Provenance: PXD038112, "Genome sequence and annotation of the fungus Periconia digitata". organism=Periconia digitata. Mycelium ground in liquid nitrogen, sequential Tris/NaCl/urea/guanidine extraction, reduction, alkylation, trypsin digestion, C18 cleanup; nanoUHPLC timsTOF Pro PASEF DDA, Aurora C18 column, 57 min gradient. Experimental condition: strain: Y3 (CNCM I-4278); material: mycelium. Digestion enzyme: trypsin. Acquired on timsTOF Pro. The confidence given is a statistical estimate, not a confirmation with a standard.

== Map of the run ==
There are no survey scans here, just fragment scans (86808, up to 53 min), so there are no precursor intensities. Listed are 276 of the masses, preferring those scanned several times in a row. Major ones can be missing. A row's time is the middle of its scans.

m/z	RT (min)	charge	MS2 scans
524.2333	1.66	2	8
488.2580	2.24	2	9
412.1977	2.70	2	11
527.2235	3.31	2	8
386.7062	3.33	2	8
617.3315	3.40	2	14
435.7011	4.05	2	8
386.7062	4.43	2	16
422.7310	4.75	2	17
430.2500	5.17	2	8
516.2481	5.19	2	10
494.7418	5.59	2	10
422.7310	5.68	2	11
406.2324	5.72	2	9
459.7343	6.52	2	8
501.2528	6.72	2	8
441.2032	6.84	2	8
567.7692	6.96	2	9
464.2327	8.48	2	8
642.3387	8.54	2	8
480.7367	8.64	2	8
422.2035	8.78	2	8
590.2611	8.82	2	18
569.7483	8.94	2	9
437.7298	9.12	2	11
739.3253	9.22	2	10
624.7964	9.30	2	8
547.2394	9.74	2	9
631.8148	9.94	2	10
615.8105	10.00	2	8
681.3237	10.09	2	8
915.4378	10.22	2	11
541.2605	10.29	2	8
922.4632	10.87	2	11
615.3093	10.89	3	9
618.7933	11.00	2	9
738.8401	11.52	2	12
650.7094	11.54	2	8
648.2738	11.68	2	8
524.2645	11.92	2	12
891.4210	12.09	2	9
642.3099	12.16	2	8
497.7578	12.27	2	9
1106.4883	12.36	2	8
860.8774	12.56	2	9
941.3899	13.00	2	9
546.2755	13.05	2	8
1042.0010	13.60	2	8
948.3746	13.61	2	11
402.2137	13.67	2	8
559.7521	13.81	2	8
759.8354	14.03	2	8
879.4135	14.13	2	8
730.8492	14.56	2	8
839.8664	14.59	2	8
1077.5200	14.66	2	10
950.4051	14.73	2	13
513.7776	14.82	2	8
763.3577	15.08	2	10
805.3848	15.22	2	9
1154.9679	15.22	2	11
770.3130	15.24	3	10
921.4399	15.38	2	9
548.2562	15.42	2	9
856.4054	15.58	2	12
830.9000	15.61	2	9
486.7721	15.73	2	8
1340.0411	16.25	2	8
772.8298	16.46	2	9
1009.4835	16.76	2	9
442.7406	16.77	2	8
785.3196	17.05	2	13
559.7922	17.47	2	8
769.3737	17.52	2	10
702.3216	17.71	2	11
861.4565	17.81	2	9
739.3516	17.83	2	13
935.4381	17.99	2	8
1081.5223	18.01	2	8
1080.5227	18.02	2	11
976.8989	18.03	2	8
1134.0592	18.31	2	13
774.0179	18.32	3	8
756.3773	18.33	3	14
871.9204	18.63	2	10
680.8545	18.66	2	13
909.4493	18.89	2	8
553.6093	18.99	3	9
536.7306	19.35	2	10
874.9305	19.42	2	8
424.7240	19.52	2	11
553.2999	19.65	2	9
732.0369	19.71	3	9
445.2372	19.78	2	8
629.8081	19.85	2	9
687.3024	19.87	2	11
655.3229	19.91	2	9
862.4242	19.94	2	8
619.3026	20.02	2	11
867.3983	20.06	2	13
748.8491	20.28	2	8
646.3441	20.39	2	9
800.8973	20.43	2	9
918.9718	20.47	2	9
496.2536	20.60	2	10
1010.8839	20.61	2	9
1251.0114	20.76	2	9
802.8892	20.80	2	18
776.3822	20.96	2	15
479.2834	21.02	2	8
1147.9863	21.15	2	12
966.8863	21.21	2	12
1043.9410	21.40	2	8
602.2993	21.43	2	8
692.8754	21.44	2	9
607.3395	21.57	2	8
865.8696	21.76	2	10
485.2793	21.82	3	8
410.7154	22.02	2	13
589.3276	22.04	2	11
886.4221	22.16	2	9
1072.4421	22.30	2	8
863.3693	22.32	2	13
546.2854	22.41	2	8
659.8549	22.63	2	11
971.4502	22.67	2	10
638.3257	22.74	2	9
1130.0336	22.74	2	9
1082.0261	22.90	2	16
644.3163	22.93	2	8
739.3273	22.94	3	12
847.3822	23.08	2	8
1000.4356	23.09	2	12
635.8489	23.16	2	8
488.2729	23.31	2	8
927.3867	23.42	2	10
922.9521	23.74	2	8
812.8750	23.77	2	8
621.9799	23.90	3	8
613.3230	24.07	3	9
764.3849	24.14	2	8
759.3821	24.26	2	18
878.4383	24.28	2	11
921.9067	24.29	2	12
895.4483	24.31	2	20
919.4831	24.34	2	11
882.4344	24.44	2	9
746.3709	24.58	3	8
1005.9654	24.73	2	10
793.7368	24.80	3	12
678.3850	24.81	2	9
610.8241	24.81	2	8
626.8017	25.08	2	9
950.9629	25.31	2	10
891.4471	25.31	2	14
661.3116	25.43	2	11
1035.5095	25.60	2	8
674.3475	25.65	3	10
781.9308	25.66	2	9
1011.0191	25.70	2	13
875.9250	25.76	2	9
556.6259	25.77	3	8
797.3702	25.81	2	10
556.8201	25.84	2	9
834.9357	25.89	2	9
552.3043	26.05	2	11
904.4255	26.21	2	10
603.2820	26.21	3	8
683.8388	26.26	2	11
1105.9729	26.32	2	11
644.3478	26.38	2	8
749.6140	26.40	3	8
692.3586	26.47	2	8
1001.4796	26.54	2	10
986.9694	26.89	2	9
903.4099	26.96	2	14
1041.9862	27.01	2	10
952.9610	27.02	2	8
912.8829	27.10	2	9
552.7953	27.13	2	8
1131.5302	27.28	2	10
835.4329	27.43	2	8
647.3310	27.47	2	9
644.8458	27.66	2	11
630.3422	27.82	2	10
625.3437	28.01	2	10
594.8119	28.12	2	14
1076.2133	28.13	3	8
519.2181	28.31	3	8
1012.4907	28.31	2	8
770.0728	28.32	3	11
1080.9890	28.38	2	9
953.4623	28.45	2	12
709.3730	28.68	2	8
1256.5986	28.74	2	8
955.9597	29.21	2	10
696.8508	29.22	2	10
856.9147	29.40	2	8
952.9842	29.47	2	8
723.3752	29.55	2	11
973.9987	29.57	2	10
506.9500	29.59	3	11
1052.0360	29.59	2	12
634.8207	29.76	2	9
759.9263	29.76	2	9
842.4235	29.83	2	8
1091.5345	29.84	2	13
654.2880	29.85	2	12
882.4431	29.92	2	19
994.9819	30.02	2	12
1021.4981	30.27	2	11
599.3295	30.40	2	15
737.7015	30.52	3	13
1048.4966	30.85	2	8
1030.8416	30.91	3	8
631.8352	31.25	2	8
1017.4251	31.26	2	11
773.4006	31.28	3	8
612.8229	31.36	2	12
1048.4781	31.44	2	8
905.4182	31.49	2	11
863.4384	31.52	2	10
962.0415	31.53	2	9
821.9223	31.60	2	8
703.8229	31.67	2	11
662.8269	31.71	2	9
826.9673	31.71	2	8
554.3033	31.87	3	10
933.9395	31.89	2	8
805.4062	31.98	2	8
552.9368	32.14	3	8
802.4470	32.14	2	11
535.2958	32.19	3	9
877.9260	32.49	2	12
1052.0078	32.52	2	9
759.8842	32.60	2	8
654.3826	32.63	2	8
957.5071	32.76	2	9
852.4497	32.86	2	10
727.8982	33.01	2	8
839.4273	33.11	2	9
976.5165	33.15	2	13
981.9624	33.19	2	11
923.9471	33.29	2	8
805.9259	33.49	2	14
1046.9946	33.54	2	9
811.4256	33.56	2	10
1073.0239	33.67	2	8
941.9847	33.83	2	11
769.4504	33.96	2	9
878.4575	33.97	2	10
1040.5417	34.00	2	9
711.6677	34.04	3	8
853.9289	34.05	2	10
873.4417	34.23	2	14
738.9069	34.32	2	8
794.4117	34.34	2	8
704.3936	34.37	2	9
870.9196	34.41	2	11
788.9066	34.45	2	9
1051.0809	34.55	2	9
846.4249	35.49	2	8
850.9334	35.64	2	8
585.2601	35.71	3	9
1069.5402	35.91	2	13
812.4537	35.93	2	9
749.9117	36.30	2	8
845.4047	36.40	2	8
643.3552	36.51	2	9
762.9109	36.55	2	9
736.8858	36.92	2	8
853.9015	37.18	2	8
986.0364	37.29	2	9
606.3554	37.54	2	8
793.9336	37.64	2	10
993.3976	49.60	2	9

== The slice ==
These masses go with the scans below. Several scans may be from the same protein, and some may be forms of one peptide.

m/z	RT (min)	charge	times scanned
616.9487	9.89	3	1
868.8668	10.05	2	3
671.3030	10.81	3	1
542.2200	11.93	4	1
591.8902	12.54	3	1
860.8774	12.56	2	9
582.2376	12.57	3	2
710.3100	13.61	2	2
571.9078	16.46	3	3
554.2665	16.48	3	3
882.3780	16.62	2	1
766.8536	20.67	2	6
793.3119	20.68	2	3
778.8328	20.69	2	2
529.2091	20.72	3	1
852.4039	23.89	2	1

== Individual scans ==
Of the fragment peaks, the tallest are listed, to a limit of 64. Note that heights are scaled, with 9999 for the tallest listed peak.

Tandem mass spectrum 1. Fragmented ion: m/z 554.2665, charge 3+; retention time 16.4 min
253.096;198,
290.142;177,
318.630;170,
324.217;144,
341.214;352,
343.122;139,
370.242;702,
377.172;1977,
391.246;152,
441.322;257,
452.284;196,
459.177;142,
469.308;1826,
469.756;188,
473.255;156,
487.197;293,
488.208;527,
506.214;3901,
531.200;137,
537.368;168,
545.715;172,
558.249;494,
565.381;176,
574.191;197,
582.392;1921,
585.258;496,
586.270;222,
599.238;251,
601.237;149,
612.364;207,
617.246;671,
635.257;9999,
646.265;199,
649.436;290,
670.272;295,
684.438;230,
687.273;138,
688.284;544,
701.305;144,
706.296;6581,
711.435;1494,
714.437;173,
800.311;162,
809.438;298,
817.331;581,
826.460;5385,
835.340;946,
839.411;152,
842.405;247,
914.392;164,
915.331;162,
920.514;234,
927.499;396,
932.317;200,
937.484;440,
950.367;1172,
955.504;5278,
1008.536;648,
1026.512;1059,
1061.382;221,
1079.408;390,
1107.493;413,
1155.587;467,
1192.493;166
Peaks accounted for: y2 +DR = 290.142 | y3 +S = 377.172 | y4 +E = 506.214 | y5 +E = 635.257 | y6 +A = 706.296 | y7 +E = 835.340 | y8 +D = 950.367 | y9 +E = 1079.408 | y10 +L = 1192.493 | b3 +KIQ = 370.242 | b4 +V = 469.308 | b5 +L = 582.392 | b6 +E = 711.435 | b7 +D = 826.460 | b8 +E = 955.504 | b10 +AE = 1155.587 | y4-18 = 488.208 | y5-18 = 617.246 | y6-18 = 688.284 | y7-18 = 817.331 | y9-18 = 1061.382 | y9-18(2+) = 531.200 | y12-18(2+) = 701.305 | b4-17 = 452.284 | b7-17 = 809.438 | b8-18 = 937.484 | b9-18 = 1008.536 | internal IQV = 341.214 | internal LEDE = 487.197
Ranked matches:
* KIQVLEDEAEESDR (99%)
Source protein: Tropomyosin (PDIGIT_LOCUS14794, A0A9W4USX4)

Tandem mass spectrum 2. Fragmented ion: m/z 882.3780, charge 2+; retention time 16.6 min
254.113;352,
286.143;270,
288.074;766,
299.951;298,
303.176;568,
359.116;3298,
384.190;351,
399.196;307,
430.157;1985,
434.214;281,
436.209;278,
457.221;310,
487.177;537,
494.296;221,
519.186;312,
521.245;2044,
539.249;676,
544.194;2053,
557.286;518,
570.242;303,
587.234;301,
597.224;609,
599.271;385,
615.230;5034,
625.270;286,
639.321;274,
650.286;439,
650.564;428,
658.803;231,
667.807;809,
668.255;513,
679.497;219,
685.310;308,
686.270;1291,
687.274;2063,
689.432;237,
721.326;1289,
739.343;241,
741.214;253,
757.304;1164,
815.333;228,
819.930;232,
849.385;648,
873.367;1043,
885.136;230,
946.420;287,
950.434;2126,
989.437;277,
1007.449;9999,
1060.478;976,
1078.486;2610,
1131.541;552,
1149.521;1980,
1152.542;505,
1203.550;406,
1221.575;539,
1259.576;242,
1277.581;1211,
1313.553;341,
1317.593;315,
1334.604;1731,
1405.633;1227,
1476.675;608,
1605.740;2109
Peaks accounted for: y2 +QR = 303.176 | y3 +M = 434.214 | y4 +S = 521.245 | y5 +E = 650.286 | y6 +A = 721.326 | y7 +Q = 849.385 | y8 +T = 950.434 | y9 +G = 1007.449 | y10 +A = 1078.486 | y11 +A = 1149.521 | y13 +GA = 1277.581 | y14 +G = 1334.604 | y14(2+) = 667.807 | y15 +A = 1405.633 | y16 +A = 1476.675 | y17 +E = 1605.740 | b3 +(+43.01)-DEA = 359.116 | b4 +A = 430.157 | b5 +G = 487.177 | b6 +G = 544.194 | b7 +A = 615.230 | b8 +A = 686.270 | b9 +A = 757.304 | y9-18 = 989.437 | y10-18 = 1060.478 | y12-17 = 1203.550 | y13-18 = 1259.576 | y14-17 = 1317.593 | y14-18(2+) = 658.803 | b7-18 = 597.224 | b8-18 = 668.255 | a7 = 587.234 | p-18(2+) = 873.367
Ranked matches:
* (+43.01)-DEAAGGAAAGTQAESMQR (90%)
Source protein: Tropomyosin (PDIGIT_LOCUS14794, A0A9W4USX4)

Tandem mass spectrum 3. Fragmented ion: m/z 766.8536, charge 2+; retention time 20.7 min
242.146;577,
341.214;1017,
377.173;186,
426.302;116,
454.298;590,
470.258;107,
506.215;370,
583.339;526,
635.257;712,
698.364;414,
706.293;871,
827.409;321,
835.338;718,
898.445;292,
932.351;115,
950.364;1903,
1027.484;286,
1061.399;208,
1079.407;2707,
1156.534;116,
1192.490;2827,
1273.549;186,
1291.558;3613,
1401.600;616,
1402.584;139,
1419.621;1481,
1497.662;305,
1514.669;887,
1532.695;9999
Relative to scan 1, the neutral mass is about 128.09 Da lighter. Recurring here: that scan's y3, y4, y5, y6, y7, y8, y9 and y10. Shifted by that mass: that scan's b4 to 341.214 (b3 here), b5 to 454.298 (b4 here), b6 to 583.339 (b5 here), b7 to 698.364 (b6 here), b8 to 827.409 (b7 here).
Peaks accounted for: y3 +SDR = 377.173 | y4 +E = 506.215 | y5 +E = 635.257 | y6 +A = 706.293 | y7 +E = 835.338 | y8 +D = 950.364 | y9 +E = 1079.407 | y10 +L = 1192.490 | y11 +V = 1291.558 | y12 +Q = 1419.621 | b2 +IQ = 242.146 | b3 +V = 341.214 | b4 +L = 454.298 | b5 +E = 583.339 | b6 +D = 698.364 | b7 +E = 827.409 | b8 +A = 898.445 | b9 +E = 1027.484 | b10 +E = 1156.534 | y8-18 = 932.351 | y9-18 = 1061.399 | y11-18 = 1273.549 | y12-18 = 1401.600 | y12-17 = 1402.584 | a4 = 426.302 | p = 1532.695 | internal QVLE = 470.258
Ranked matches:
* IQVLEDEAEESDR (99%)
Source protein: Tropomyosin (PDIGIT_LOCUS14794, A0A9W4USX4)

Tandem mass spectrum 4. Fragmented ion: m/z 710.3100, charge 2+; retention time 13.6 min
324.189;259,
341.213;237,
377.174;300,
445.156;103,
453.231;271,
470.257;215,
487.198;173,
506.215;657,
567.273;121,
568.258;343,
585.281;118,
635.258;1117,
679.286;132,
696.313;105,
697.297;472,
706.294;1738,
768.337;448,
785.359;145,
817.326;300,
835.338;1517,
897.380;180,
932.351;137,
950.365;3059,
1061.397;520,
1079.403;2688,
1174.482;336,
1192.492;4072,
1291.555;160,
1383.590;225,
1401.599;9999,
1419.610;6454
Relative to scan 3, this peptide measures about 113.09 Da lighter. Shared peaks include that scan's y4, y5, y6, y7, y8, y9, y10 and y11. Moved by the same mass: that scan's b4 to 341.213 (b3 here), b5 to 470.257 (b4 here), b6 to 585.281 (b5 here), b8 to 785.359 (b7 here).
Peaks accounted for: y3 +SDR = 377.174 | y4 +E = 506.215 | y5 +E = 635.258 | y6 +A = 706.294 | y7 +E = 835.338 | y8 +D = 950.365 | y9 +E = 1079.403 | y10 +L = 1192.492 | y11 +V = 1291.555 | b3 +QVL = 341.213 | b4 +E = 470.257 | b5 +D = 585.281 | b7 +EA = 785.359 | y7-18 = 817.326 | y8-18 = 932.351 | y9-18 = 1061.397 | y10-18 = 1174.482 | b3-17 = 324.189 | b4-17 = 453.231 | b5-18 = 567.273 | b5-17 = 568.258 | b6-18 = 696.313 | b6-17 = 697.297 | b7-17 = 768.337 | b8-17 = 897.380 | p = 1419.610 | internal EDEA = 445.156 | internal LEDE = 487.198
Ranked matches:
* QVLEDEAEESDR (99%)
Source protein: Tropomyosin (PDIGIT_LOCUS14794, A0A9W4USX4)

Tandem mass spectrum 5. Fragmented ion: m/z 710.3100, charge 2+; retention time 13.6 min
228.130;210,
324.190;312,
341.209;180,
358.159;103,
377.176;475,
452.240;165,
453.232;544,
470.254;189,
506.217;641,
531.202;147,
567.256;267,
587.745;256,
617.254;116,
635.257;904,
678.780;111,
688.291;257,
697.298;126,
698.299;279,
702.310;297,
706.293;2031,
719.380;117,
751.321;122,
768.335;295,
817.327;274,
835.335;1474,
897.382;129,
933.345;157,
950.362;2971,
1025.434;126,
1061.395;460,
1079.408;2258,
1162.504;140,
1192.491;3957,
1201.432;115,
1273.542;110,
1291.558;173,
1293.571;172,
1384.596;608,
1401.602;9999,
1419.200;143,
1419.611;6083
Same precursor as scan 4 and at about the same time. The peaks in common include scan 4's y4, y5, y6, y7, y8, y9, y10 and y11.
Peaks accounted for: y3 +SDR = 377.176 | y4 +E = 506.217 | y5 +E = 635.257 | y6 +A = 706.293 | y7 +E = 835.335 | y8 +D = 950.362 | y9 +E = 1079.408 | y10 +L = 1192.491 | y11 +V = 1291.558 | b2 +QV = 228.130 | b3 +L = 341.209 | b4 +E = 470.254 | y5-18 = 617.254 | y6-18 = 688.291 | y7-18 = 817.327 | y8-17 = 933.345 | y9-18 = 1061.395 | y9-18(2+) = 531.202 | y10-18(2+) = 587.745 | y11-18 = 1273.542 | b3-17 = 324.190 | b4-18 = 452.240 | b4-17 = 453.232 | b6-17 = 697.298 | b7-17 = 768.335 | b8-17 = 897.382 | b9-18 = 1025.434 | p = 1419.611 | internal LED = 358.159
Ranked matches:
* QVLEDEAEESDR (99%)
Source protein: Tropomyosin (PDIGIT_LOCUS14794, A0A9W4USX4)

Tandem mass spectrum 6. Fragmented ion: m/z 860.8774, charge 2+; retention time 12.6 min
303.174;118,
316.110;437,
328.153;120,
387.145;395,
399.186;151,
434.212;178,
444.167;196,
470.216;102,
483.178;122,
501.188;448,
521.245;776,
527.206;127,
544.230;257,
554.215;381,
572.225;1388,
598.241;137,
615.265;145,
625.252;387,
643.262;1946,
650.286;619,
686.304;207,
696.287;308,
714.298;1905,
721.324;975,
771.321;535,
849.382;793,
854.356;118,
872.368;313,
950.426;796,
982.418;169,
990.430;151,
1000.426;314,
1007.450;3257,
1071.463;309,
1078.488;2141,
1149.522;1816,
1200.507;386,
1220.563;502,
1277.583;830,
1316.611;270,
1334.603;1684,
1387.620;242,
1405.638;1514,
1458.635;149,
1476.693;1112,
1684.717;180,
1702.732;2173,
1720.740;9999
Against scan 2, the neutral mass is about 43.00 Da lighter. Shared peaks include scan 2's y8, y9, y10, y11, y13, y14, y15 and y16. Shifted by that mass: scan 2's b3 to 316.110, b5 to 444.167, b6 to 501.188, b7 to 572.225, b8 to 643.262.
Peaks accounted for: y2 +QR = 303.174 | y3 +M = 434.212 | y4 +S = 521.245 | y5 +E = 650.286 | y6 +A = 721.324 | y7 +Q = 849.382 | y8 +T = 950.426 | y9 +G = 1007.450 | y10 +A = 1078.488 | y11 +A = 1149.522 | y12 +A = 1220.563 | y13 +G = 1277.583 | y14 +G = 1334.603 | y15 +A = 1405.638 | y16 +A = 1476.693 | b3 +DEA = 316.110 | b4 +A = 387.145 | b5 +G = 444.167 | b6 +G = 501.188 | b7 +A = 572.225 | b8 +A = 643.262 | b9 +A = 714.298 | b10 +G = 771.321 | b11 +T = 872.368 | b12 +Q = 1000.426 | b13 +A = 1071.463 | b14 +E = 1200.507 | y9-17 = 990.430 | y15-18 = 1387.620 | b6-18 = 483.178 | b7-18 = 554.215 | b8-18 = 625.252 | b9-18 = 696.287 | b11-18 = 854.356 | b12-18 = 982.418 | a7 = 544.230 | a8 = 615.265 | a9 = 686.304 | p = 1720.740
Ranked matches:
* DEAAGGAAAGTQAESMQR (99%)
Source protein: Tropomyosin (PDIGIT_LOCUS14794, A0A9W4USX4)

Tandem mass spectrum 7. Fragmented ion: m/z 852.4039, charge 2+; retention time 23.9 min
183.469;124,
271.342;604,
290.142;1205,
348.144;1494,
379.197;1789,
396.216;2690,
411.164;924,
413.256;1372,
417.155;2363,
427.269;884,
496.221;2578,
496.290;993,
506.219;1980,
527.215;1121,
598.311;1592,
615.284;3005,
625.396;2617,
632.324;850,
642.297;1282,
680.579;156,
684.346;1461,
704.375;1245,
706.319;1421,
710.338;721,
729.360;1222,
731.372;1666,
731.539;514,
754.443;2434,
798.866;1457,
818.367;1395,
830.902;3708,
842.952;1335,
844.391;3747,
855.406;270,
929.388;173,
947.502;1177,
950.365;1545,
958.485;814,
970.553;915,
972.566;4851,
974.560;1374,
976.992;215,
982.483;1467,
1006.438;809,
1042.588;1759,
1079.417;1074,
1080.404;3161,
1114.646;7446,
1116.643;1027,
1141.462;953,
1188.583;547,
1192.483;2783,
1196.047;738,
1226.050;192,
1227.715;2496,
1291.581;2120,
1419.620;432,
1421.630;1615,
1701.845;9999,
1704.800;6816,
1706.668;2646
Compared with scan 1, the neutral mass is about 43.02 Da heavier. Shared peaks include that scan's y2, y4, y8, y9 and y10. Moved by the same mass: scan 1's b3 to 413.256, b5 to 625.396, b6 to 754.443.
Peaks accounted for: y2 +DR = 290.142 | y4 +ES = 506.219 | y8 = 950.365 | y9 +E = 1079.417 | y10 +L = 1192.483 | y11 +V = 1291.581 | y12 +Q = 1419.620 | b3 +(+43.01)-KIQ = 413.256 | b5 +VL = 625.396 | b6 +E = 754.443
Ranked matches:
* (+43.01)-KIQVLEDEAEESDR (60%)
* anything else (40%)
Source protein: Tropomyosin (PDIGIT_LOCUS14794, A0A9W4USX4), if the peptide is right

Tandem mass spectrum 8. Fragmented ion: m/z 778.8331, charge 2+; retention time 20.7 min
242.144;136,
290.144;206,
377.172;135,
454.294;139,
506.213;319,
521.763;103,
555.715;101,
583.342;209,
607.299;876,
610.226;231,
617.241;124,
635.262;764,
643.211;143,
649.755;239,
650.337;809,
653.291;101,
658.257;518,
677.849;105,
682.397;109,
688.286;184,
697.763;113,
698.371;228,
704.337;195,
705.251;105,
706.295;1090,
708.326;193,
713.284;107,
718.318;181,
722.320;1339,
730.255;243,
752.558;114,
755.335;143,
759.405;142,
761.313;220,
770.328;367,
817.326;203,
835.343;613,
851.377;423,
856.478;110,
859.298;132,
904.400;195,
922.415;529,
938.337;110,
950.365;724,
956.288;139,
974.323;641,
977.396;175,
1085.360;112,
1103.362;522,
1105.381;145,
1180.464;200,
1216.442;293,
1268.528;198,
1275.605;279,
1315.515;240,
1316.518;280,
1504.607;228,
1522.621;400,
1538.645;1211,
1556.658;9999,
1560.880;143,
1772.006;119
Compared with scan 3, the neutral mass is about 23.96 Da heavier. The peaks in common include scan 3's b2, b4, y3, y4, y5, y6, y7 and y8. Shifted by that mass: that scan's b5 to 607.299, b6 to 722.320, b7 to 851.377, b8 to 922.415, y9 to 1103.362.
Peaks accounted for: y2 +DR = 290.144 | y3 +S = 377.172 | y4 +E = 506.213 | y5 +E = 635.262 | y6 +A = 706.295 | y7 +E = 835.343 | y8 +D = 950.365 | y9 +E(+23.96) = 1103.362 | y10 +L = 1216.442 | y11 +V = 1315.515 | y11(2+) = 658.257 | b2 +IQ = 242.144 | b4 +VL = 454.294 | b5 +E(+23.96) = 607.299 | b6 +D = 722.320 | b7 +E = 851.377 | b8 +A = 922.415 | b10 +EE = 1180.464 | y5-18 = 617.241 | y6-18 = 688.286 | y7-18 = 817.326 | y9-18 = 1085.360 | y11-17(2+) = 649.755 | y12-18(2+) = 713.284 | b8-18 = 904.400 | p-17(2+) = 770.328 | p = 1556.658 | y11 13C = 1316.518
Ranked matches:
* IQVLEDEAEESDR with an aluminium ion in place of three protons (+23.958 Da); the site is not settled (90%)
Source protein: Tropomyosin (PDIGIT_LOCUS14794, A0A9W4USX4)

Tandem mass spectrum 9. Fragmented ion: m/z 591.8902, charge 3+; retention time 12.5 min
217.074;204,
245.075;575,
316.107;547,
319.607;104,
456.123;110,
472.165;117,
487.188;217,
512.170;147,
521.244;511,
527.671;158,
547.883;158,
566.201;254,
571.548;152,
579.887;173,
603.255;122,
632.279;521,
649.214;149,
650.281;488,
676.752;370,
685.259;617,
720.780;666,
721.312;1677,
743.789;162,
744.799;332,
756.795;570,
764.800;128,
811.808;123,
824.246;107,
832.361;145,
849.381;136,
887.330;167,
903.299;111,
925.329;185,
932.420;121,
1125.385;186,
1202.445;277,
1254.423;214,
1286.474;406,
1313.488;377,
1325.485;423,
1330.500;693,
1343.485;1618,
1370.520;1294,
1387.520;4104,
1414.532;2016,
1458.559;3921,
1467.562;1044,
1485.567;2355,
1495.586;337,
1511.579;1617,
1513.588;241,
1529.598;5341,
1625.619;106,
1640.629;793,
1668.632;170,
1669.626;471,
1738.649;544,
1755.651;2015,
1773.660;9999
Peaks accounted for: no assignments
Ranked matches: unassigned

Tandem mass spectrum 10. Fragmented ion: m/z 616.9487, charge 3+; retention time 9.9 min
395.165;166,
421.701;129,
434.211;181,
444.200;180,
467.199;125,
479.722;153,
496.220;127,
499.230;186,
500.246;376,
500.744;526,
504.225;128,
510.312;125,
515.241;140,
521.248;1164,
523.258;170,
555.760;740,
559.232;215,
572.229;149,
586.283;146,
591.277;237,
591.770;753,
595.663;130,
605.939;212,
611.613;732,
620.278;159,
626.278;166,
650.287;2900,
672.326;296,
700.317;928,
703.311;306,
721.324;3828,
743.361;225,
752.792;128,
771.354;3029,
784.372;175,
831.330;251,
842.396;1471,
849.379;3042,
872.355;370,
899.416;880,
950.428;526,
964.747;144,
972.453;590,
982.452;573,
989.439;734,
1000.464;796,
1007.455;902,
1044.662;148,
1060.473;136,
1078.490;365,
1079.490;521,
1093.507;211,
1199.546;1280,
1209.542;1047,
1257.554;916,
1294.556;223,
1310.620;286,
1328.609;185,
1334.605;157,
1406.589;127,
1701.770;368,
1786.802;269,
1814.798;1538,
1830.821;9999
Against scan 6, this peptide measures about 128.08 Da heavier. Shared peaks include scan 6's y4, y5, y6, y7, y8, y9, y10 and y14. Shifted by that mass: scan 6's b3 to 444.200 (b4 here), b4 to 515.241 (b5 here), b7 to 700.317 (b8 here), b8 to 771.354 (b9 here), b9 to 842.396 (b10 here).
Peaks accounted for: y3 +MQR = 434.211 | y4 +S = 521.248 | y5 +E = 650.287 | y6 +A = 721.324 | y7 +Q = 849.379 | y8 +T = 950.428 | y9 +G = 1007.455 | y9(2+) = 504.225 | y10 +A = 1078.490 | y14 = 1334.605 | b4 = 444.200 | b5 +A = 515.241 | b8 +GGA = 700.317 | b9 +A = 771.354 | b10 +A = 842.396 | b10(2+) = 421.701 | b11 +G = 899.416 | b12 +T = 1000.464 | b12(2+) = 500.744 | b14 +QA = 1199.546 | b15 +E = 1328.609 | y6-18 = 703.311 | y8-17(2+) = 467.199 | y9-18 = 989.439 | y10-18 = 1060.473 | b12-18 = 982.452 | b13-18(2+) = 555.760 | b14-18(2+) = 591.277 | b14-17(2+) = 591.770 | a8 = 672.326 | a9 = 743.361
Ranked matches:
* KDEAAGGAAAGTQAESMQR (99%)
Source protein: Tropomyosin (PDIGIT_LOCUS14794, A0A9W4USX4)

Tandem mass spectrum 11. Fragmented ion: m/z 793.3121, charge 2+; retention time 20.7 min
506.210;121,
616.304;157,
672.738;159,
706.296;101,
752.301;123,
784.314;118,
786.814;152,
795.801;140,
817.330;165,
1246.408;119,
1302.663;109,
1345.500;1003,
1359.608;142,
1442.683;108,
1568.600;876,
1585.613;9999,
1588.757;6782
Peaks accounted for: y6 = 706.296 | y11(2+) = 672.738 | y7-18 = 817.330 | p-18(2+) = 784.314 | p = 1585.613
Ranked matches:
* IQVLEDEAEESDR with an iron(III) ion in place of three protons (+52.911 Da) (unlocalised) (40%)
* anything else (60%)
Source protein: Tropomyosin (PDIGIT_LOCUS14794, A0A9W4USX4), if the peptide is right

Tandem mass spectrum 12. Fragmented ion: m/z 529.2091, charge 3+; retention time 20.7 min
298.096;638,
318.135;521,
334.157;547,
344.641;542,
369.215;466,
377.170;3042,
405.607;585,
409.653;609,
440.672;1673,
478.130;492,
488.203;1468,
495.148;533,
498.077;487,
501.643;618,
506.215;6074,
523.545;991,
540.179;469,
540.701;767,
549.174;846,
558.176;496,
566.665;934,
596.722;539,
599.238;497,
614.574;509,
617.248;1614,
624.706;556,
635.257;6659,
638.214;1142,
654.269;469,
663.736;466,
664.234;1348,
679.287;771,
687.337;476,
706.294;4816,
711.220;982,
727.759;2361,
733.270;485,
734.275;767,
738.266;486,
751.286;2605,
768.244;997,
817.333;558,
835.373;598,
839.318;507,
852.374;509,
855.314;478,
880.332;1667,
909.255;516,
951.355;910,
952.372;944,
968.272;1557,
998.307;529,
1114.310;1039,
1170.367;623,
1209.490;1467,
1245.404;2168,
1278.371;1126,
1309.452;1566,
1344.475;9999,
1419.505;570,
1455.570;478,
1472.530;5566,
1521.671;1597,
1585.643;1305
Compared with scan 3, the neutral mass is about 52.91 Da heavier. The peaks in common include that scan's y4, y5 and y6. Moved by the same mass: that scan's b7 to 880.332, b8 to 951.355, y10 to 1245.404, y11 to 1344.475, y12 to 1472.530.
Peaks accounted for: y4 = 506.215 | y5 +E = 635.257 | y5(2+) = 318.135 | y6 +A = 706.294 | y9(2+) +EDE(+52.91) = 566.665 | y10 +L = 1245.404 | y11 +V = 1344.475 | y12 +Q = 1472.530 | b7 = 880.332 | b8 +A = 951.355 | y4-18 = 488.203 | y5-18 = 617.248 | y9-18 = 1114.310 | y11-18(2+) = 663.736 | y11-17(2+) = 664.234 | y12-18(2+) = 727.759 | p-17(3+) = 523.545
Ranked matches:
* IQVLEDEAEESDR with an iron(III) ion in place of three protons (+52.911 Da) (unlocalised) (90%)
Source protein: Tropomyosin (PDIGIT_LOCUS14794, A0A9W4USX4)

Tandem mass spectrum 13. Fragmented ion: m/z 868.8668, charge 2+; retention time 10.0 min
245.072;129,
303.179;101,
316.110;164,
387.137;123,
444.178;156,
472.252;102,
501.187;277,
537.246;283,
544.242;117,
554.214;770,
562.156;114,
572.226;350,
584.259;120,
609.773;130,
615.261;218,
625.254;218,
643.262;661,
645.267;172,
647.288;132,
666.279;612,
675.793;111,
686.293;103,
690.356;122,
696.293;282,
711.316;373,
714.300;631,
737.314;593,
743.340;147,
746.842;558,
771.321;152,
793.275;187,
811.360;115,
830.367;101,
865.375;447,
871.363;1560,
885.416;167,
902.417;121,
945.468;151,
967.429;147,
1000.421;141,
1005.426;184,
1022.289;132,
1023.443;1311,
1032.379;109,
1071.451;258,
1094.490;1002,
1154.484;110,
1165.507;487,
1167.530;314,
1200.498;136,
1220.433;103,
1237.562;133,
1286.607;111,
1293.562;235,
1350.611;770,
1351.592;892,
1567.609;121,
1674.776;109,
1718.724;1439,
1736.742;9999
Compared with scan 6, the neutral mass is about 15.98 Da heavier. Shared peaks include scan 6's b7, b8, b9, b10, b12, b13, b14 and y2. Shifted by that mass: that scan's y5 to 666.279, y6 to 737.314, y7 to 865.375, y9 to 1023.443, y10 to 1094.490.
Peaks accounted for: y2 +QR = 303.179 | y4 +SM(+15.99) = 537.246 | y5 +E = 666.279 | y6 +A = 737.314 | y7 +Q = 865.375 | y9 +GT = 1023.443 | y10 +A = 1094.490 | y11 +A = 1165.507 | y13 +GA = 1293.562 | y13(2+) = 647.288 | y14 +G = 1350.611 | y14(2+) = 675.793 | y15(2+) +A = 711.316 | y16(2+) +A = 746.842 | y17(2+) +E = 811.360 | b2 +DE = 245.072 | b3 +A = 316.110 | b5 +AG = 444.178 | b6 +G = 501.187 | b7 +A = 572.226 | b8 +A = 643.262 | b9 +A = 714.300 | b10 +G = 771.321 | b12 +TQ = 1000.421 | b13 +A = 1071.451 | b14 +E = 1200.498 | y9-18 = 1005.426 | y12-18(2+) = 609.773 | b7-18 = 554.214 | b8-18 = 625.254 | b9-18 = 696.293 | p = 1736.742
Ranked matches:
* DEAAGGAAAGTQAESM(+15.99)QR (99%)
Source protein: Tropomyosin (PDIGIT_LOCUS14794, A0A9W4USX4)

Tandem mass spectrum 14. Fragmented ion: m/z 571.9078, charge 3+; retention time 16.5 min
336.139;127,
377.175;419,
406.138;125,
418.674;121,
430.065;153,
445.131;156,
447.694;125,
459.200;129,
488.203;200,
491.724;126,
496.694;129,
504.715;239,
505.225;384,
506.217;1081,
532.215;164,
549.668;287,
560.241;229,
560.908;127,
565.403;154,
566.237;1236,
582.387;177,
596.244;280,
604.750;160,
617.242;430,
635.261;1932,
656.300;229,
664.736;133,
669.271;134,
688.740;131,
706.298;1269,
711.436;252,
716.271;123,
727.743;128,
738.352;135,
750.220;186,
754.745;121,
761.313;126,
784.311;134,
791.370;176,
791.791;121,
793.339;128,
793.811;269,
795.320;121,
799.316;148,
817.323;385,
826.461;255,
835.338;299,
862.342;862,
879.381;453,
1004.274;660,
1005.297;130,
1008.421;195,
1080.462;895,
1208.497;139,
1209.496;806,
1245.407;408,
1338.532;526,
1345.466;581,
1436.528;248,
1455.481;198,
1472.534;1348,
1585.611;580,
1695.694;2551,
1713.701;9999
Relative to scan 1, this peptide measures about 52.92 Da heavier. The peaks in common include that scan's b5, b6, y3, y4, y5, y6 and y7. Shifted by that mass: scan 1's b7 to 879.381, b8 to 1008.421, b10 to 1208.497, y10 to 1245.407.
Peaks accounted for: y3 +SDR = 377.175 | y4 +E = 506.217 | y5 +E = 635.261 | y6 +A = 706.298 | y7 +E = 835.338 | y10 +LED(+52.91) = 1245.407 | y12 +QV = 1472.534 | y13 +I = 1585.611 | b5 = 582.387 | b6 +E = 711.436 | b7 +D(+52.91) = 879.381 | b8 +E = 1008.421 | b8(2+) = 504.715 | b10 +AE = 1208.497 | b10(2+) = 604.750 | b11(2+) +E = 669.271 | y4-18 = 488.203 | y5-18 = 617.242 | y7-18 = 817.323 | y12-17 = 1455.481 | y13-18(2+) = 784.311 | b7-17 = 862.342 | b10-17(2+) = 596.244 | p-17(3+) = 566.237 | p = 1713.701
Ranked matches:
* KIQVLEDEAEESDR with an iron(III) ion in place of three protons (+52.911 Da); the site is not settled (90%)
Source protein: Tropomyosin (PDIGIT_LOCUS14794, A0A9W4USX4)

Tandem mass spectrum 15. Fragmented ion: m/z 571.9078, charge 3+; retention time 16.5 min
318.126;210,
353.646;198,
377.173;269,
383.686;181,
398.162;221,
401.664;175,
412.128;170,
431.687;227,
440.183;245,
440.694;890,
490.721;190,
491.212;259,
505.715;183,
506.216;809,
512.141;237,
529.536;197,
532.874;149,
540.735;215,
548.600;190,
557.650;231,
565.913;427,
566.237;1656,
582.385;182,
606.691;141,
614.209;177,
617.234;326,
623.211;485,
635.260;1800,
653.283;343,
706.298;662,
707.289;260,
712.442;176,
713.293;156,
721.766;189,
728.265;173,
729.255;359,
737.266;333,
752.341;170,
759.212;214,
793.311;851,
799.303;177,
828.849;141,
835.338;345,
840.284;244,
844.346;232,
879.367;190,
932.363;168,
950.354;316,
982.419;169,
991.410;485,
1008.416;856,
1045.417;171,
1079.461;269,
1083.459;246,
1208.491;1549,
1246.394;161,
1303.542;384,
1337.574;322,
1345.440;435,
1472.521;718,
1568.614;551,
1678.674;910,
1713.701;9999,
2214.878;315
Same precursor as scan 14 and at about the same time. A modification may sit on another residue here, which would move the fragments between the two sites. The peaks in common include that scan's b8, b10, y3, y4, y5, y6, y7 and y12.
Peaks accounted for: y3 +SDR = 377.173 | y4 +E = 506.216 | y5 +E = 635.260 | y6 +A = 706.298 | y6(2+) = 353.646 | y7 +E = 835.338 | y8 +D = 950.354 | y10(2+) +LE(+52.91) = 623.211 | y12 +QV = 1472.521 | y13(2+) +I = 793.311 | b5 = 582.385 | b7 +E(+52.91)D = 879.367 | b7(2+) = 440.183 | b8 +E = 1008.416 | b9 +A = 1079.461 | b10 +E = 1208.491 | y8-18 = 932.363 | y9-18(2+) = 557.650 | y10-18(2+) = 614.209 | y12-17(2+) = 728.265 | y13-17 = 1568.614 | p-18(3+) = 565.913 | p-17(3+) = 566.237 | p = 1713.701
Ranked matches:
* KIQVLEDEAEESDR with an iron(III) ion in place of three protons (+52.911 Da); the site is not settled (90%)
Source protein: Tropomyosin (PDIGIT_LOCUS14794, A0A9W4USX4)

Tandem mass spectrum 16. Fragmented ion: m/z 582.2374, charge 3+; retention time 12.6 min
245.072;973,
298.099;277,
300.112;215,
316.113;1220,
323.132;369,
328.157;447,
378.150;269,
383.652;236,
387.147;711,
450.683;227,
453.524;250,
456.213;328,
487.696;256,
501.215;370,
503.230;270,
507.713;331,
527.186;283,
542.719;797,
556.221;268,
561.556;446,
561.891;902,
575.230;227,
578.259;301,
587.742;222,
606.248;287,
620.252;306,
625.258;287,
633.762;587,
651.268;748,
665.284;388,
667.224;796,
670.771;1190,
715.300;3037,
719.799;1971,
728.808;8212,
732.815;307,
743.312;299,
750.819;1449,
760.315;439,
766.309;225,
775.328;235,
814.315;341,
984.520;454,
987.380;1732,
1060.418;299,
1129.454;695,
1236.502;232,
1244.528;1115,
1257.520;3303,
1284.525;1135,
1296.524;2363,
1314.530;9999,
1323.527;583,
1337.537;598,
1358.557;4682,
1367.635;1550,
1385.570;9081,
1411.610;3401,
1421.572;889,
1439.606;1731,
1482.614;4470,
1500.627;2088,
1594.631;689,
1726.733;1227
Peaks accounted for: no assignments
Ranked matches: no reliable match

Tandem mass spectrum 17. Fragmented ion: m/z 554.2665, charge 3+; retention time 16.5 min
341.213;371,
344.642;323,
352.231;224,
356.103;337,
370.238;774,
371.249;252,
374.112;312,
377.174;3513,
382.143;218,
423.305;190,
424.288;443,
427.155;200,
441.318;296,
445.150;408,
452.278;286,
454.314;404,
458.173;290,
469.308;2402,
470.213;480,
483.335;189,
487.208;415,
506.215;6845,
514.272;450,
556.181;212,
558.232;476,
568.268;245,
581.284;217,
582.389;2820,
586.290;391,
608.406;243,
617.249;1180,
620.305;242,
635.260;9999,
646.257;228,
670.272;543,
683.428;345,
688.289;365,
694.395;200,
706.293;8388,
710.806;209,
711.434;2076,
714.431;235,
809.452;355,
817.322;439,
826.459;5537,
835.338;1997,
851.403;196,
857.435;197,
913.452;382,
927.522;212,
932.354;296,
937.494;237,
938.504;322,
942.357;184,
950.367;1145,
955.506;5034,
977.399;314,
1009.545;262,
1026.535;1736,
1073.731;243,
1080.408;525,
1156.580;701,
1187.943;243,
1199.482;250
Same precursor as scan 1 and at about the same time. The peaks in common include that scan's b7, b8, y3, y4, y5, y6, y7 and y8.
Peaks accounted for: y3 +SDR = 377.174 | y4 +E = 506.215 | y5 +E = 635.260 | y6 +A = 706.293 | y7 +E = 835.338 | y8 +D = 950.367 | b3 +KIQ = 370.238 | b4 +V = 469.308 | b5 +L = 582.389 | b6 +E = 711.434 | b7 +D = 826.459 | b8 +E = 955.506 | b9 +A = 1026.535 | y5-18 = 617.249 | y6-18 = 688.289 | y6-18(2+) = 344.642 | y7-18 = 817.322 | y8-18 = 932.354 | b3-18 = 352.231 | b4-17 = 452.278 | b8-18 = 937.494 | internal IQV = 341.213 | internal EDEA = 445.150
Ranked matches:
* KIQVLEDEAEESDR (99%)
Source protein: Tropomyosin (PDIGIT_LOCUS14794, A0A9W4USX4)

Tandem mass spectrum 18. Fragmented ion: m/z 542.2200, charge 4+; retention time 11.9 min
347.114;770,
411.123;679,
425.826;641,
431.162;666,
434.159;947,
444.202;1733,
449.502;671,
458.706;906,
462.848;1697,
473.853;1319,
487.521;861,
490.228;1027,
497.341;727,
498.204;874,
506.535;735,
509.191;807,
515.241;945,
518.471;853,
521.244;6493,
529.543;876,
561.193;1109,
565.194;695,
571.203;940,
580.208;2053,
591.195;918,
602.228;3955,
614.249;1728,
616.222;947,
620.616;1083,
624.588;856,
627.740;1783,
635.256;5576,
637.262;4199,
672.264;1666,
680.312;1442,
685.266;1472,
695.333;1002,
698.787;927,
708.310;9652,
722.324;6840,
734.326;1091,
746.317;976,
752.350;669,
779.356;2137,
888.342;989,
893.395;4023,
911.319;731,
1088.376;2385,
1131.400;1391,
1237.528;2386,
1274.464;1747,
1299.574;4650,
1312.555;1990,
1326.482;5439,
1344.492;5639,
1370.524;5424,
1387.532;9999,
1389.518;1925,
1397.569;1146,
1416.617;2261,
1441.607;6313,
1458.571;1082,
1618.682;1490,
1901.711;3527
Peaks accounted for: y4 = 521.244 | y10 = 1131.400 | y14 = 1387.532 | y15 +A = 1458.571 | b6 = 708.310 | b7 +A = 779.356 | b9 +GG = 893.395 | y14-17 = 1370.524 | y14-18(2+) = 685.266 | b4-18 = 490.228
Ranked matches:
* TYKDEAAGGAAAGTQAESMQR + an iron(III) ion in place of three protons (+52.911 Da) (site open) (40%)
* anything else (60%)
Source protein: Tropomyosin (PDIGIT_LOCUS14794, A0A9W4USX4), if the peptide is right

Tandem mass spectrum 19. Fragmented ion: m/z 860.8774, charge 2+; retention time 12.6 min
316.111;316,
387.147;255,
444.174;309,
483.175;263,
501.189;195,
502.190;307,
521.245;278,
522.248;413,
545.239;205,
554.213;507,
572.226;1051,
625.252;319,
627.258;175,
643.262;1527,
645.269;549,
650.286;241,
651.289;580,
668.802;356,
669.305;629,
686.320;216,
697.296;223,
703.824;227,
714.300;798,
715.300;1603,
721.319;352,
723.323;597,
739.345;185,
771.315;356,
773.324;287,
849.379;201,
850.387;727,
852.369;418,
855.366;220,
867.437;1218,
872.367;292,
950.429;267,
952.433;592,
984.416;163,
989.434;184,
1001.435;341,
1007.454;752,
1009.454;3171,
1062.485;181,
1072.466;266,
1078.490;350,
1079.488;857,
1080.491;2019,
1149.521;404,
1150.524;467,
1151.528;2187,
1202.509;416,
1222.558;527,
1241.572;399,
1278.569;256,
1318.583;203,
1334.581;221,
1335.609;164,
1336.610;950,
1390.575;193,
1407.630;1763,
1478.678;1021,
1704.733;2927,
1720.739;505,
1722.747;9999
The same precursor as scan 6 and at about the same time. Recurring here: scan 6's y4, y5, y6, y7, y8, y9, y10 and y11.
Peaks accounted for: y4 = 521.245 | y5 +E = 650.286 | y6 +A = 721.319 | y7 +Q = 849.379 | y8 +T = 950.429 | y9 +G = 1007.454 | y10 +A = 1078.490 | y11 +A = 1149.521 | b3 +DEA = 316.111 | b4 +A = 387.147 | b6 +GG = 501.189 | b7 +A = 572.226 | b8 +A = 643.262 | b9 +A = 714.300 | b10 +G = 771.315 | b11 +T = 872.367 | y9-18 = 989.434 | b6-18 = 483.175 | b7-18 = 554.213 | b8-18 = 625.252 | p = 1720.739 | y11 13C = 1150.524
Ranked matches:
* DEAAGGAAAGTQAESMQR (99%)
Source protein: Tropomyosin (PDIGIT_LOCUS14794, A0A9W4USX4)

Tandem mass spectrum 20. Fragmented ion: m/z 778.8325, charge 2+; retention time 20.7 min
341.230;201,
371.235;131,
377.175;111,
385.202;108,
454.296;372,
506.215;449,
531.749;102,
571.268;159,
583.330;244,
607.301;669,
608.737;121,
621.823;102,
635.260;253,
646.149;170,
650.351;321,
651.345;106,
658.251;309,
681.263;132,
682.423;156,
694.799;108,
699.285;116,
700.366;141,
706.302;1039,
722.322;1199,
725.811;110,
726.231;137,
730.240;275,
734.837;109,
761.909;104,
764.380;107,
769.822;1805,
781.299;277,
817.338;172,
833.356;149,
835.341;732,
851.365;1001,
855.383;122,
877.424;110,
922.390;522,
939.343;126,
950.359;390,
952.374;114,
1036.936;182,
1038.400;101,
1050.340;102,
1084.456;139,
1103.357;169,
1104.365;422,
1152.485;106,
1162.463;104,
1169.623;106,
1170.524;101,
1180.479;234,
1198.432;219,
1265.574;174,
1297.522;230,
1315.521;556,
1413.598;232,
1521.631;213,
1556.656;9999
The same precursor as scan 8 and at about the same time. Shared peaks include that scan's y4, y5, y6, y7, y8, y9, y11 and y11(2+).
Peaks accounted for: y3 +SDR = 377.175 | y4 +E = 506.215 | y5 +E = 635.260 | y6 +A = 706.302 | y7 +E = 835.341 | y8 +D = 950.359 | y9 +E(+23.96) = 1103.357 | y10(2+) +L = 608.737 | y11 +V = 1315.521 | y11(2+) = 658.251 | b4 = 454.296 | b5 +E(+23.96) = 607.301 | b6 +D = 722.322 | b7 +E = 851.365 | b8 +A = 922.390 | b10 +EE = 1180.479 | y7-18 = 817.338 | y10-18 = 1198.432 | y11-18 = 1297.522 | b7-18 = 833.356 | b10-18 = 1162.463 | a10 = 1152.485 | p-18(2+) = 769.822 | p = 1556.656
Ranked matches:
* IQVLEDEAEESDR, carrying an aluminium ion in place of three protons (+23.958 Da) at an undetermined site (90%)
Source protein: Tropomyosin (PDIGIT_LOCUS14794, A0A9W4USX4)

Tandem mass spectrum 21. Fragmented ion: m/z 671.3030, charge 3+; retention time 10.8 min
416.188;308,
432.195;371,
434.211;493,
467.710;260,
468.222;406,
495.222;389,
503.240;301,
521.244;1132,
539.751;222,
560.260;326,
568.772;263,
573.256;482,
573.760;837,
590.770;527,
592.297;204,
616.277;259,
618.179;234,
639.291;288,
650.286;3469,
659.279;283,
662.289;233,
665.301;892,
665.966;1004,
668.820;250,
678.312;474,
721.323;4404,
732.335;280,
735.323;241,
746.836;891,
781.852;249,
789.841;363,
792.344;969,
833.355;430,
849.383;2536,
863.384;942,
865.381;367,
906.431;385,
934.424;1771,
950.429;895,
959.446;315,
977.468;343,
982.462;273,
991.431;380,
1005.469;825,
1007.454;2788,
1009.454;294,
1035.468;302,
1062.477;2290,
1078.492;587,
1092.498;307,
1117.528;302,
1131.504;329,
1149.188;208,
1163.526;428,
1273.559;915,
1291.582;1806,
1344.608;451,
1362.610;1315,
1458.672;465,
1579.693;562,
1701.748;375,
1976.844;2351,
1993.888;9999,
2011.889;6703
Relative to scan 10, the neutral mass is about 163.06 Da heavier. Shared peaks include that scan's y3, y4, y5, y6, y7, y8, y9 and y10. Shifted by that mass, divided by the ion's charge: scan 10's b5 to 678.312 (b6 here), b8 to 863.384 (b9 here), b9 to 934.424 (b10 here), b10 to 1005.469 (b11 here), b10(2+) to 503.240 (b11(2+) here).
Peaks accounted for: y3 +MQR = 434.211 | y4 +S = 521.244 | y5 +E = 650.286 | y6 +A = 721.323 | y7 +Q = 849.383 | y8 +T = 950.429 | y9 +G = 1007.454 | y10 +A = 1078.492 | y10(2+) = 539.751 | y13(2+) +GAA = 639.291 | b6 = 678.312 | b7 +G = 735.323 | b8 +G = 792.344 | b9 +A = 863.384 | b9(2+) = 432.195 | b10 +A = 934.424 | b10(2+) = 467.710 | b11 +A = 1005.469 | b11(2+) = 503.240 | b12 +G = 1062.477 | b13 +T = 1163.526 | b14 +Q = 1291.582 | b15 +A = 1362.610 | b17(2+) +ES = 789.841 | y7-18(2+) = 416.188 | y9-18(2+) = 495.222 | y11-18 = 1131.504 | y14-17(2+) = 659.279 | y16-18 = 1458.672 | b13-18(2+) = 573.256 | b13-17(2+) = 573.760 | b14-18 = 1273.559 | b15-18 = 1344.608 | a10 = 906.431 | a11 = 977.468 | p-18(3+) = 665.301 | p = 2011.889
Ranked matches:
* YKDEAAGGAAAGTQAESMQR (99%)
Source protein: Tropomyosin (PDIGIT_LOCUS14794, A0A9W4USX4)

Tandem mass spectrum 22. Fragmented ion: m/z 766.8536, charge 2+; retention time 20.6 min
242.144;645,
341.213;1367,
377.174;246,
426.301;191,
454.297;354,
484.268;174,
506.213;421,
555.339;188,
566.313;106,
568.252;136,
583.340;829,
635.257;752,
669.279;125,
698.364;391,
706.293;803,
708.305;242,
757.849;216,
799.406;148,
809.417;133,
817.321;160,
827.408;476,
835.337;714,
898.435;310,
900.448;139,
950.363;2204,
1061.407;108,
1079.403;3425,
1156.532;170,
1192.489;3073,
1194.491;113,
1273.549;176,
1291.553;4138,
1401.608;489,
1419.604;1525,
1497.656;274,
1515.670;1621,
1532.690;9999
The same precursor as scan 3 and at about the same time. Recurring here: scan 3's y5, y6, y7, y8, y9, y10, y11 and y12.
Peaks accounted for: y3 +SDR = 377.174 | y4 +E = 506.213 | y5 +E = 635.257 | y6 +A = 706.293 | y7 +E = 835.337 | y8 +D = 950.363 | y9 +E = 1079.403 | y10 +L = 1192.489 | y11 +V = 1291.553 | y12 +Q = 1419.604 | b2 +IQ = 242.144 | b3 +V = 341.213 | b4 +L = 454.297 | b5 +E = 583.340 | b6 +D = 698.364 | b7 +E = 827.408 | b8 +A = 898.435 | b10 +EE = 1156.532 | y7-18 = 817.321 | y9-18 = 1061.407 | y11-18 = 1273.549 | y12-18 = 1401.608 | b5-17 = 566.313 | a4 = 426.301 | p-18(2+) = 757.849 | p = 1532.690
Ranked matches:
* IQVLEDEAEESDR (99%)
Source protein: Tropomyosin (PDIGIT_LOCUS14794, A0A9W4USX4)

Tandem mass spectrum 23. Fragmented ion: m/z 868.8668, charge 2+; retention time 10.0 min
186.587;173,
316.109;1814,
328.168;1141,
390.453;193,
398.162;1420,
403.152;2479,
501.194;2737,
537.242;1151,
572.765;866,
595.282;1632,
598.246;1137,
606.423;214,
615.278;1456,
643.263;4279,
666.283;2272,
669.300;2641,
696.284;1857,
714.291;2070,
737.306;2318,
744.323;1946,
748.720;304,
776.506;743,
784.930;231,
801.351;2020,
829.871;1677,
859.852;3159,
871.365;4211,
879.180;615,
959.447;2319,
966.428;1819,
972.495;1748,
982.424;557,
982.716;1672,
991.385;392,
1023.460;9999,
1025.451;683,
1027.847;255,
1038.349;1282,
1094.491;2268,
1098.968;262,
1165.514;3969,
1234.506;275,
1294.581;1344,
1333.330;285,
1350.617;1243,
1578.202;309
The same precursor as scan 13 and at about the same time. Shared peaks include scan 13's b6, b8, y4, y5, y9, y10, y11 and y14.
Peaks accounted for: y4 = 537.242 | y5 +E = 666.283 | y8 +TQA = 966.428 | y9 +G = 1023.460 | y10 +A = 1094.491 | y11 +A = 1165.514 | y14 +GGA = 1350.617 | b3 +DEA = 316.109 | b6 +AGG = 501.194 | b8 +AA = 643.263 | y9-64 = 959.447 | b9-18 = 696.284 | b12-18 = 982.424
Ranked matches:
* DEAAGGAAAGTQAESM(+15.99)QR (99%)
Source protein: Tropomyosin (PDIGIT_LOCUS14794, A0A9W4USX4)

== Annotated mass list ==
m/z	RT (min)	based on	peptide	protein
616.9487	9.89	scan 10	KDEAAGGAAAGTQAESMQR	Tropomyosin (A0A9W4USX4)
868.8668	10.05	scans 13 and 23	DEAAGGAAAGTQAESM(+15.99)QR	Tropomyosin (A0A9W4USX4)
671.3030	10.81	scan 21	YKDEAAGGAAAGTQAESMQR	Tropomyosin (A0A9W4USX4)
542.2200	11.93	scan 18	TYKDEAAGGAAAGTQAESMQR plus an iron(III) ion in place of three protons (+52.911 Da), site not determined (only a guess)	Tropomyosin (A0A9W4USX4), if the peptide is right
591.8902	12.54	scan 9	unassigned	-
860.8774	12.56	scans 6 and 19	DEAAGGAAAGTQAESMQR	Tropomyosin (A0A9W4USX4)
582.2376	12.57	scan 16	unassigned	-
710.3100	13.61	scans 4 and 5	QVLEDEAEESDR	Tropomyosin (A0A9W4USX4)
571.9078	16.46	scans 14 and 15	KIQVLEDEAEESDR with an iron(III) ion in place of three protons (+52.911 Da); the site is not settled	Tropomyosin (A0A9W4USX4)
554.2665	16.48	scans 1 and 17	KIQVLEDEAEESDR	Tropomyosin (A0A9W4USX4)
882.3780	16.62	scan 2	(+43.01)-DEAAGGAAAGTQAESMQR	Tropomyosin (A0A9W4USX4)
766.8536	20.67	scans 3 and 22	IQVLEDEAEESDR	Tropomyosin (A0A9W4USX4)
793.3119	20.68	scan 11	IQVLEDEAEESDR plus an iron(III) ion in place of three protons (+52.911 Da), site not determined (only a guess)	Tropomyosin (A0A9W4USX4), if the peptide is right
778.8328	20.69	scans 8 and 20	IQVLEDEAEESDR, carrying an aluminium ion in place of three protons (+23.958 Da) at an undetermined site	Tropomyosin (A0A9W4USX4)
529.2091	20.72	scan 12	IQVLEDEAEESDR, carrying an iron(III) ion in place of three protons (+52.911 Da) at an undetermined site	Tropomyosin (A0A9W4USX4)
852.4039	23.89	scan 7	(+43.01)-KIQVLEDEAEESDR (uncertain)	Tropomyosin (A0A9W4USX4), if the peptide is right

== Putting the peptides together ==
- Scans 1, 2, 3, 4, 5, 6, 8, 10, 12, 13, 14, 15, 17, 19, 20, 21, 22 and 23: 6 peptides of Tropomyosin (PDIGIT_LOCUS14794, A0A9W4USX4). These scans cover residues 67-100 of its 161 residues. Scans 7, 11 and 18 may belong here too.